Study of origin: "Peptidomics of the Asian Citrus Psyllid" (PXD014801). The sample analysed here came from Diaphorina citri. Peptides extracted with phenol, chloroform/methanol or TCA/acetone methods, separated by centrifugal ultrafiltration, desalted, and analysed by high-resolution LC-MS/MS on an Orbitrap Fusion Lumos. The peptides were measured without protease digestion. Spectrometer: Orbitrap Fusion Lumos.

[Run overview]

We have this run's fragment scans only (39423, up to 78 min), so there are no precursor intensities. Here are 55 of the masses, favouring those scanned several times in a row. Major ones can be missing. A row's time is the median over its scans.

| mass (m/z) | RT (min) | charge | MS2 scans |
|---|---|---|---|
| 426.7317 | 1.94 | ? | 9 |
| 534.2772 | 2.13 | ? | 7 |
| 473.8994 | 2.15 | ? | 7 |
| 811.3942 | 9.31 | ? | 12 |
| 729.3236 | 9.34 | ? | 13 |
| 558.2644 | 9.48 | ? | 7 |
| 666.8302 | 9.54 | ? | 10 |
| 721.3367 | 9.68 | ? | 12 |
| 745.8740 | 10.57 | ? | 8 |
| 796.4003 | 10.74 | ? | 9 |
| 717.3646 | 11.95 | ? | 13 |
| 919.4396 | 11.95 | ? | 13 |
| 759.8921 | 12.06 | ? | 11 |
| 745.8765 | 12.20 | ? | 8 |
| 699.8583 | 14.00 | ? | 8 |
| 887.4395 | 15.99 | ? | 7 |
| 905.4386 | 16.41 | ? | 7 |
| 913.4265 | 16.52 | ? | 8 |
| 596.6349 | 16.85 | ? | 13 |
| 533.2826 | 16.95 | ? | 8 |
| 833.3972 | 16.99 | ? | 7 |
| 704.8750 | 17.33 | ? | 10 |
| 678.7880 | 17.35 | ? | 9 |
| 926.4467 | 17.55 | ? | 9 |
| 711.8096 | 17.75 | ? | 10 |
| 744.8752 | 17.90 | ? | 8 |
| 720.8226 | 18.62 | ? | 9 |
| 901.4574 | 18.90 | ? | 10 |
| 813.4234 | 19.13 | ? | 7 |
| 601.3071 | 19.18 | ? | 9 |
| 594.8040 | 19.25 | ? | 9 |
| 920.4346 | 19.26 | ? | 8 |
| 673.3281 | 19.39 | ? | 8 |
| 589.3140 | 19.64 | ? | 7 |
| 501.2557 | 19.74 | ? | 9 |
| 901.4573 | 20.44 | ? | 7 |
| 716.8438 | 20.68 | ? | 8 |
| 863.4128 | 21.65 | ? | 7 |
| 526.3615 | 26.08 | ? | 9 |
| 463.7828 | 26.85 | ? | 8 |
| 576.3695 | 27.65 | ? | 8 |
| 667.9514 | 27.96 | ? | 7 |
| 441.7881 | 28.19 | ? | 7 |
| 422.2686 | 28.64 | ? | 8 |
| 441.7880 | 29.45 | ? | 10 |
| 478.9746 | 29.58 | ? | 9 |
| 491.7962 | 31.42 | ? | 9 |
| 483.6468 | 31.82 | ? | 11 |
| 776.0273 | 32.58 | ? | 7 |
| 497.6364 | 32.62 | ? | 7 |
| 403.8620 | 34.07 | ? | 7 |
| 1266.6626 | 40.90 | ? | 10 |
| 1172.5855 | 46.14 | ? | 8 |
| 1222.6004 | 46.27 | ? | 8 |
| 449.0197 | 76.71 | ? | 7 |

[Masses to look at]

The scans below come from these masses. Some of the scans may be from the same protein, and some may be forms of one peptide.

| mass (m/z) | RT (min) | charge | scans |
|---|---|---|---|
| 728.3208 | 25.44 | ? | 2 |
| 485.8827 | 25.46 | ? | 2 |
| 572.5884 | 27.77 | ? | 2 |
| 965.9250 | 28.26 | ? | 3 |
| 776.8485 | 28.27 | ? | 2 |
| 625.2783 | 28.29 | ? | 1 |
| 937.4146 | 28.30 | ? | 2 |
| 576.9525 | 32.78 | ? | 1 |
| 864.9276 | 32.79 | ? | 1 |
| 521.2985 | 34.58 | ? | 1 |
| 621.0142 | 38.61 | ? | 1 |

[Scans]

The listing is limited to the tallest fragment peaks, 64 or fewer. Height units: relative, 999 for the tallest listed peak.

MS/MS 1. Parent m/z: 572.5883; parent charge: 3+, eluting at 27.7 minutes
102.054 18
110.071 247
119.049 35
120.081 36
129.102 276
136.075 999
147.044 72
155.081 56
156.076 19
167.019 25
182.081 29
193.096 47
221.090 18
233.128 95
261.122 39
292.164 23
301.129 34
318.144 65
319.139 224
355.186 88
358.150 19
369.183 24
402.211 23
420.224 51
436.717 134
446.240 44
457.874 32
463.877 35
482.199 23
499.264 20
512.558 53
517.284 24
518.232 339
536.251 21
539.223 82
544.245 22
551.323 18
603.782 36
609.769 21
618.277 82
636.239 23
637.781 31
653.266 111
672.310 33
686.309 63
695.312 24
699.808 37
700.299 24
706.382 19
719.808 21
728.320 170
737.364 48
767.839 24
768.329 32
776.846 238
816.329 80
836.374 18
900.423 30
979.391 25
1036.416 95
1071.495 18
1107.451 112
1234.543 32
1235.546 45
Matched peaks:
H immonium	110.071
Y immonium	136.075
int. PG	155.081
y1	182.081
int. GY-CO	193.096
int. GY	221.090
a2	233.128
b2	261.122
int. YK	292.164
y2-H2O	301.129
b3	318.144
y2	319.139
int. GYH	358.150
b7++	369.183
int. GYKA	420.224
int. PGYK	446.240
y3	482.199
y13+++	518.232
y4	539.223
y10++	618.277
y5-NH3	636.239
y5	653.266
y11++	699.808
y12-NH3++	719.808
y12++	728.320
b7	737.364
b13++	767.839
y13-NH3++	768.329
y13++	776.846
y6	816.329
b8	900.423
y7	979.391
y8	1036.416
y9	1107.451
b11	1234.543
y10	1235.546
Best match: YPGYKAGYYNGYHY (0.99)
Source protein: Prisilkin-39-like (LOC103518540, A0A1S3DIT0)

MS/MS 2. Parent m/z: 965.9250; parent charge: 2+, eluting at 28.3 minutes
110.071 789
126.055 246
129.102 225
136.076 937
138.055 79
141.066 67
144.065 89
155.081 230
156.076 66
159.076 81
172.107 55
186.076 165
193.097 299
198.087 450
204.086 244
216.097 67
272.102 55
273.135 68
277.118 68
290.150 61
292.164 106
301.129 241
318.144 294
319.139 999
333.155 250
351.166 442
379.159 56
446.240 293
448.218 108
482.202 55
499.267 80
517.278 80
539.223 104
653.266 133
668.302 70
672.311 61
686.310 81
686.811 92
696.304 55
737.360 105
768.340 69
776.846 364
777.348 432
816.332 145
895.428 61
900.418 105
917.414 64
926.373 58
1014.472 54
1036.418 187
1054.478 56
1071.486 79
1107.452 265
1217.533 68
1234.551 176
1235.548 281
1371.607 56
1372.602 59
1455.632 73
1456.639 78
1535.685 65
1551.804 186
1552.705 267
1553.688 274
Compared with scan 1, the neutral mass is about 215.09 Da heavier. The peaks in common include scan 1's y3, y4, y5, y6, y8, y9, y10 and y13++.
Matched peaks:
H immonium	110.071
Y immonium	136.076
b2-H2O	141.066
int. PG	155.081
b2	159.076
b3-H2O	198.087
b3	216.097
int. YK	292.164
y2-H2O	301.129
int. GYP	318.144
y2	319.139
a4	351.166
b4	379.159
int. PGYK	446.240
b9++	448.218
y3	482.202
int. PGYKA	517.278
y4	539.223
y5	653.266
a7	668.302
b7	696.304
y13-NH3++	768.340
y13++	776.846
y13++ 13C	777.348
y6	816.332
b9	895.428
y8	1036.418
y9	1107.452
y10	1235.548
y12	1455.632
y12 13C	1456.639
Best match: GTGYPGYKAGYYNGYHY (0.99)
Source protein: Prisilkin-39-like (LOC103518540, A0A1S3DIT0)

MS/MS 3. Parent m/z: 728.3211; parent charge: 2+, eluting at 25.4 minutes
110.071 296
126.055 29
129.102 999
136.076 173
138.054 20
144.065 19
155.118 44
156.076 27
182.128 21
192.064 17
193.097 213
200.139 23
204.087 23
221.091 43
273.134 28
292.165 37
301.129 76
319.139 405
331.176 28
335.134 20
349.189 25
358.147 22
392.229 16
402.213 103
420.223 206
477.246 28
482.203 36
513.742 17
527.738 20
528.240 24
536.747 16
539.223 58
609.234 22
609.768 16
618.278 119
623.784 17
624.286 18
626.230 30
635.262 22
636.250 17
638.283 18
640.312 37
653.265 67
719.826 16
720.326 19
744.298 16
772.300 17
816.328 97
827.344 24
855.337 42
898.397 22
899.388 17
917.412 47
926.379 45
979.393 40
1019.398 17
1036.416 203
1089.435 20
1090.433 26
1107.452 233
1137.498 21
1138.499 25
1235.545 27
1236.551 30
Against scan 1, this peptide measures about 260.12 Da lighter. The peaks in common include that scan's y4, y5, y6, y7, y8, y9, y10 and y10++. Moved by the same mass: scan 1's b7 to 477.246 (b5 here), b8 to 640.312 (b6 here).
Matched peaks:
H immonium	110.071
Y immonium	136.076
a2	193.097
int. KA	200.139
b2	221.091
int. YK	292.165
y2-H2O	301.129
y2	319.139
b3-H2O	331.176
int. YNG	335.134
b3	349.189
a4	392.229
b4-H2O	402.213
b4	420.223
b5	477.246
y3	482.203
y4	539.223
y10-NH3++	609.768
y10++	618.278
b6	640.312
y5	653.265
y6	816.328
b8	917.412
y7	979.393
y8	1036.416
y9-NH3	1090.433
y9	1107.452
b10	1137.498
b10 13C	1138.499
y10	1235.545
y10 13C	1236.551
Best match: GYKAGYYNGYHY (0.99)
Source protein: Prisilkin-39-like (LOC103518540, A0A1S3DIT0)

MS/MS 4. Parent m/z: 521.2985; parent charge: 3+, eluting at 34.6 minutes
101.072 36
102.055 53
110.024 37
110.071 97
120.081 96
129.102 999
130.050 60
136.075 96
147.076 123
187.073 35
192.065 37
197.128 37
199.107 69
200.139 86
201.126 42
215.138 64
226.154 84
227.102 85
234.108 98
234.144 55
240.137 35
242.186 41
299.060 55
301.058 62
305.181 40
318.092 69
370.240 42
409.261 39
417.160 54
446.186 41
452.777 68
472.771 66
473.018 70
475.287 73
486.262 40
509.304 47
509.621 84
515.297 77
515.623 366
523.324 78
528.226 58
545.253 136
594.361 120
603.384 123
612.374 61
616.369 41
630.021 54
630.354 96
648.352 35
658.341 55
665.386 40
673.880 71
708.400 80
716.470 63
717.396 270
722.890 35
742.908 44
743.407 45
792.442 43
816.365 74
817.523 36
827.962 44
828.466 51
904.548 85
Matched peaks:
Q immonium	101.072
y1-NH3	130.050
y1	147.076
b2-NH3	199.107
y2	234.108
int. SDD	318.092
y7++	409.261
int. SDDV	417.160
b4	446.186
y8++	452.777
y4	475.287
p-H2O+++	515.297
p-NH3+++	515.623
b5-NH3	528.226
b5	545.253
y5	603.384
y11++	616.369
b6	658.341
y12++	673.880
b13++	708.400
y6	716.470
y13++	717.396
y7	817.523
y8	904.548
Best match: KSDDVLSTIKKISQ (0.99)
Source protein: NADH dehydrogenase [ubiquinone] 1 alpha subcomplex subunit 2 (LOC103518365, A0A1S3DHA7)

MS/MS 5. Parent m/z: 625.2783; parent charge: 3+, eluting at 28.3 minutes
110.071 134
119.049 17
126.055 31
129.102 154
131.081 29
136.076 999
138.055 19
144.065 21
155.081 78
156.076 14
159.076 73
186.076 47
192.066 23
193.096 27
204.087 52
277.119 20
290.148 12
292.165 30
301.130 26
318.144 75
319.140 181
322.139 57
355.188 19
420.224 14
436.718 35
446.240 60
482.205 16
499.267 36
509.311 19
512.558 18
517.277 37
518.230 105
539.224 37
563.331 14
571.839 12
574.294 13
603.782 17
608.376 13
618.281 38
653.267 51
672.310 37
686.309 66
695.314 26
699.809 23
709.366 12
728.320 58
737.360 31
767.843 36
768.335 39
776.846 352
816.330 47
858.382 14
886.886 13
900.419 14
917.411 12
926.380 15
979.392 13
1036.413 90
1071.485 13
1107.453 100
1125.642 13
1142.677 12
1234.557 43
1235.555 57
Relative to scan 2, the neutral mass is about 57.02 Da lighter. The peaks in common include that scan's y3, y4, y5, y6, y8, y9, y10 and y13++. Shifted by that mass: scan 2's b3 to 159.076 (b2 here), b4 to 322.139 (b3 here).
Matched peaks:
H immonium	110.071
a2	131.081
Y immonium	136.076
int. PG	155.081
b2	159.076
int. YK	292.165
y2-H2O	301.130
int. GYP	318.144
y2	319.140
b3	322.139
int. GYKA	420.224
int. PGYK	446.240
y3	482.205
int. PGYKA	517.277
y13+++	518.230
y4	539.224
int. PGYKAG	574.294
y10++	618.281
y5	653.267
y11++	699.809
y12++	728.320
y13-NH3++	768.335
y13++	776.846
y6	816.330
y14++	858.382
y15++	886.886
y7	979.392
y8	1036.413
y9	1107.453
y10	1235.555
Best match: TGYPGYKAGYYNGYHY (0.99)
Source protein: Prisilkin-39-like (LOC103518540, A0A1S3DIT0)

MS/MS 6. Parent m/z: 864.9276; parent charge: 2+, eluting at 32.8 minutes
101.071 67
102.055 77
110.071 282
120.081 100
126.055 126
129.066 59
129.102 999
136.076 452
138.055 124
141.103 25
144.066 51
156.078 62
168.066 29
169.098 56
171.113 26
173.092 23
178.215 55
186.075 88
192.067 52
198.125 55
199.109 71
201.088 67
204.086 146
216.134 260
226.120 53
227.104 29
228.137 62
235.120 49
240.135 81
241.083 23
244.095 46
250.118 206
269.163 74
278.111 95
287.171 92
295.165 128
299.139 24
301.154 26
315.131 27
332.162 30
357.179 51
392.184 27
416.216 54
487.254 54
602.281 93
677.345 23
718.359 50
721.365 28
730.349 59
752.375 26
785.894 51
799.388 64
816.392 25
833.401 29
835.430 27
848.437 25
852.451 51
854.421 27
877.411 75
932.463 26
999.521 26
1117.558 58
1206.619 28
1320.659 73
Matched peaks:
Q immonium	101.071
E immonium	102.055
F immonium	120.081
Y immonium	136.076
b2-H2O	198.125
b2-NH3	199.109
b2	216.134
b3-H2O	269.163
b3	287.171
y2	295.165
int. SVN	301.154
int. ADQ	315.131
y3-NH3	392.184
b4	416.216
b5	487.254
b6	602.281
b7	730.349
b14++	799.388
y7-NH3	835.430
y7	852.451
b8	877.411
y8	999.521
b12	1320.659
Best match: SKAEADQFKESVNYL (0.99)
Source protein: Uncharacterized protein LOC103517373 isoform X1 (LOC103517373, A0A1S3DF03)

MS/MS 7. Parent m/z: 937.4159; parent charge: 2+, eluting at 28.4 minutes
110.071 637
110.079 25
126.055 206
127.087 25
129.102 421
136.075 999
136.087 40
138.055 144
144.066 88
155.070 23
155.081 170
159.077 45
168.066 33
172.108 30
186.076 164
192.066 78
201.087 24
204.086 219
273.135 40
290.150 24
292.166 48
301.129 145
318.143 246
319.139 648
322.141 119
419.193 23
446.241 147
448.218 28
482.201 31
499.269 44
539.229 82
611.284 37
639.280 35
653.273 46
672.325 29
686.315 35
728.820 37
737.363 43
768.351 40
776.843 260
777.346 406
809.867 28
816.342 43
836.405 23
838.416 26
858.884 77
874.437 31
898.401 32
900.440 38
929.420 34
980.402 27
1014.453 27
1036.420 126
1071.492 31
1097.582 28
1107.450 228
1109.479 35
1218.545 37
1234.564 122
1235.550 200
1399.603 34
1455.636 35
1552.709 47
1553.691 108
The same neutral mass as scan 5, at another charge and at about the same time. Recurring here: scan 5's y3, y4, y5, y6, y8, y9, y10 and y13++.
Matched peaks:
H immonium	110.071
int. PG-CO	127.087
Y immonium	136.075
int. PG	155.081
b2	159.077
int. YK	292.166
y2-H2O	301.129
int. GYP	318.143
y2	319.139
b3	322.141
b4	419.193
int. PGYK	446.241
b9++	448.218
y3	482.201
y4	539.229
b11++	611.284
b6	639.280
y5	653.273
y13++	776.843
y13++ 13C	777.346
y6	816.342
b8	838.416
y8	1036.420
y9	1107.450
y10-NH3	1218.545
y10	1235.550
y12	1455.636
y13	1552.709
Best match: TGYPGYKAGYYNGYHY (0.99)
Source protein: Prisilkin-39-like (LOC103518540, A0A1S3DIT0)

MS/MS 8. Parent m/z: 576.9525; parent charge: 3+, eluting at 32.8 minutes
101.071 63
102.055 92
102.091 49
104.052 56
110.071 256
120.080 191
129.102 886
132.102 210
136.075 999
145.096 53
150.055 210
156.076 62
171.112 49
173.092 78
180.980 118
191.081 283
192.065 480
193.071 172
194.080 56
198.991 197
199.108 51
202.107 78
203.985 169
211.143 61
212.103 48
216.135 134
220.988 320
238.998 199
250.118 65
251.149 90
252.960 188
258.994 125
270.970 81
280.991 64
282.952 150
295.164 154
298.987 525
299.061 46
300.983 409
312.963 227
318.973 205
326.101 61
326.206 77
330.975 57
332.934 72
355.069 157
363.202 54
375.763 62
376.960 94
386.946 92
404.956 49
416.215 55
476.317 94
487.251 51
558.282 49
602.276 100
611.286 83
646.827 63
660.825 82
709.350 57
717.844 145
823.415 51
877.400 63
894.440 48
Same neutral mass as scan 6, in a different charge state and at about the same time. The peaks in common include scan 6's b2, b4, b5, b6, b8 and y2.
Matched peaks:
Q immonium	101.071
E immonium	102.055
F immonium	120.080
y1	132.102
Y immonium	136.075
b2-NH3	199.108
b2	216.135
y2	295.164
b4	416.215
b5	487.251
b6	602.276
b11++	611.286
b12++	660.825
b13++	717.844
b8	877.400
Best match: SKAEADQFKESVNYL (0.99)
Source protein: Uncharacterized protein LOC103517373 isoform X1 (LOC103517373, A0A1S3DF03)

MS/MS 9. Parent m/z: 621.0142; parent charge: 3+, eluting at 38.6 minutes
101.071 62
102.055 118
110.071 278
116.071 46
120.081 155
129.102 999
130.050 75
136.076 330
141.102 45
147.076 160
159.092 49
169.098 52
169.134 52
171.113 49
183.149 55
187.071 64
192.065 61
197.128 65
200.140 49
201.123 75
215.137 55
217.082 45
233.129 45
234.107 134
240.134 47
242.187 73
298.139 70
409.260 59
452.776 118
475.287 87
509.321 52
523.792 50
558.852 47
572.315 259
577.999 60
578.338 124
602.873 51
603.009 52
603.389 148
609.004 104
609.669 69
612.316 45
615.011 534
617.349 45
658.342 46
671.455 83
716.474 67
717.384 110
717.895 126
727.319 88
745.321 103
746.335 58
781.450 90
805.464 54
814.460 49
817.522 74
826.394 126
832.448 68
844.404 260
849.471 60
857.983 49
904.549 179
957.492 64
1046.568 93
Compared with scan 4, the neutral mass is about 299.15 Da heavier. Shared peaks include scan 4's y4, y5, y6, y7, y7++, y8, y8++ and y13++. Shifted by that mass, divided by the ion's charge: that scan's b5 to 844.404 (b8 here), b6 to 957.492 (b9 here), b13++ to 857.983 (b16++ here).
Matched peaks:
Q immonium	101.071
a1	102.055
y1-NH3	130.050
y1	147.076
int. GL	171.113
b2	187.071
int. TI-H2O	197.128
int. LS	201.123
int. TI	215.137
y2-NH3	217.082
y2	234.107
int. LK	242.187
y7++	409.260
y8++	452.776
y4	475.287
y9++	509.321
y10++	558.852
y16+++	577.999
y16+++ 13C	578.338
y5	603.389
p-H2O+++	615.011
y6	716.474
y13++	717.384
b7-H2O	727.319
y14++	781.450
b15-H2O++	805.464
b15++	814.460
y7	817.522
b8-H2O	826.394
b8	844.404
b16-NH3++	849.471
b16++	857.983
y8	904.549
b9	957.492
Best match: EGLKSDDVLSTIKKISQ (0.99)
Source protein: NADH dehydrogenase [ubiquinone] 1 alpha subcomplex subunit 2 (LOC103518365, A0A1S3DHA7)

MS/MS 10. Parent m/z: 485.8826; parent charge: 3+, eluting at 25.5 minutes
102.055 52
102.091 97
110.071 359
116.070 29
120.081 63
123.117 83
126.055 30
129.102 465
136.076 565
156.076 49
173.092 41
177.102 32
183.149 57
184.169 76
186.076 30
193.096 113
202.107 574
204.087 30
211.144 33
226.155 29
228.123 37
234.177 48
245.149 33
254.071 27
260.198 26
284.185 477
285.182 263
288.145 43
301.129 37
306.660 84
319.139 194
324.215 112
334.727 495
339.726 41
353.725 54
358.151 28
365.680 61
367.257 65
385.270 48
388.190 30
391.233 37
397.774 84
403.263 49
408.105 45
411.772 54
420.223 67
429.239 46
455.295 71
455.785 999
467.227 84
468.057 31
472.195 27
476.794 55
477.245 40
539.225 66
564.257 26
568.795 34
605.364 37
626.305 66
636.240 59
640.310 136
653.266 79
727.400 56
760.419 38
The same neutral mass as scan 3, at another charge and at about the same time. Recurring here: scan 3's b4, b5, b6, y2, y4 and y5.
Matched peaks:
H immonium	110.071
Y immonium	136.076
a2	193.096
y2-H2O	301.129
y2	319.139
int. GYH	358.151
b4	420.223
int. NGYH	472.195
b5	477.245
y4	539.225
y5-NH3	636.240
b6	640.310
y5	653.266
Best match: GYKAGYYNGYHY (0.99)
Source protein: Prisilkin-39-like (LOC103518540, A0A1S3DIT0)

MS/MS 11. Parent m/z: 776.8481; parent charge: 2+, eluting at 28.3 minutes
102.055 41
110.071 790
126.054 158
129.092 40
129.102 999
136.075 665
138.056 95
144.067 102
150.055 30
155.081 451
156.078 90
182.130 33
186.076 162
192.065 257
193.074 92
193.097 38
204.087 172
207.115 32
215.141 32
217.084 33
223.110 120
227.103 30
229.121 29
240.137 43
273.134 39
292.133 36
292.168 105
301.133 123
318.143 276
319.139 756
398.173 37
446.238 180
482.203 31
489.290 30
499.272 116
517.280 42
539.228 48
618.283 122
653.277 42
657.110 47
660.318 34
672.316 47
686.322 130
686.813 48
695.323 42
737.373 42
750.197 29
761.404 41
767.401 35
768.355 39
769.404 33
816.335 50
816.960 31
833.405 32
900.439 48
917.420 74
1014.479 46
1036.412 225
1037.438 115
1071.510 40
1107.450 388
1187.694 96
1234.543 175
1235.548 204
Compared with scan 3, the neutral mass is about 97.05 Da heavier. Recurring here: scan 3's y3, y4, y5, y6, y8, y9, y10 and y10++. Moved by the same mass: scan 3's b2 to 318.143 (b3 here), b3 to 446.238 (b4 here), b4 to 517.280 (b5 here), b6 to 737.373 (b7 here), b8 to 1014.479 (b9 here).
Matched peaks:
H immonium	110.071
Y immonium	136.075
b2	155.081
int. AGY	292.133
int. YK	292.168
y2-H2O	301.133
b3	318.143
y2	319.139
b4	446.238
y3	482.203
b5-H2O	499.272
b5	517.280
y4	539.228
y10++	618.283
y5	653.277
b12++	686.322
b7	737.373
y6	816.335
b8	900.439
b9	1014.479
y8	1036.412
b10	1071.510
y9	1107.450
b11	1234.543
y10	1235.548
Best match: PGYKAGYYNGYHY (0.99)
Source protein: Prisilkin-39-like (LOC103518540, A0A1S3DIT0)

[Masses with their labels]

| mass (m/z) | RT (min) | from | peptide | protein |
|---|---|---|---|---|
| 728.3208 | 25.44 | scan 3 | GYKAGYYNGYHY | Prisilkin-39-like (A0A1S3DIT0) |
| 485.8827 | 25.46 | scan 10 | GYKAGYYNGYHY | Prisilkin-39-like (A0A1S3DIT0) |
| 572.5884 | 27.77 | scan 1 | YPGYKAGYYNGYHY | Prisilkin-39-like (A0A1S3DIT0) |
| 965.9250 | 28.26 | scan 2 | GTGYPGYKAGYYNGYHY | Prisilkin-39-like (A0A1S3DIT0) |
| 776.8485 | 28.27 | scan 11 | PGYKAGYYNGYHY | Prisilkin-39-like (A0A1S3DIT0) |
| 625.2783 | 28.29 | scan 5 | TGYPGYKAGYYNGYHY | Prisilkin-39-like (A0A1S3DIT0) |
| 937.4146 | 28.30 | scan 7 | TGYPGYKAGYYNGYHY | Prisilkin-39-like (A0A1S3DIT0) |
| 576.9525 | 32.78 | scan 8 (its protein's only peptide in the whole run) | SKAEADQFKESVNYL | Uncharacterized protein LOC103517373 isoform X1 (A0A1S3DF03) (rests on one peptide) |
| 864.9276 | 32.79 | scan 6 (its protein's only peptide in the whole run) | SKAEADQFKESVNYL | Uncharacterized protein LOC103517373 isoform X1 (A0A1S3DF03) (rests on one peptide) |
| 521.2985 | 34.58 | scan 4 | KSDDVLSTIKKISQ | NADH dehydrogenase [ubiquinone] 1 alpha subcomplex subunit 2 (A0A1S3DHA7) |
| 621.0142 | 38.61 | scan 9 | EGLKSDDVLSTIKKISQ | NADH dehydrogenase [ubiquinone] 1 alpha subcomplex subunit 2 (A0A1S3DHA7) |

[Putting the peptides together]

- Scans 1, 2, 3, 5, 7, 10 and 11: 5 peptides of Prisilkin-39-like (LOC103518540, A0A1S3DIT0). These scans cover residues 151-167 of its 167 residues.
- Scans 4 and 9: 2 peptides of NADH dehydrogenase [ubiquinone] 1 alpha subcomplex subunit 2 (LOC103518365, A0A1S3DHA7). These scans cover residues 73-89 of its 89 residues.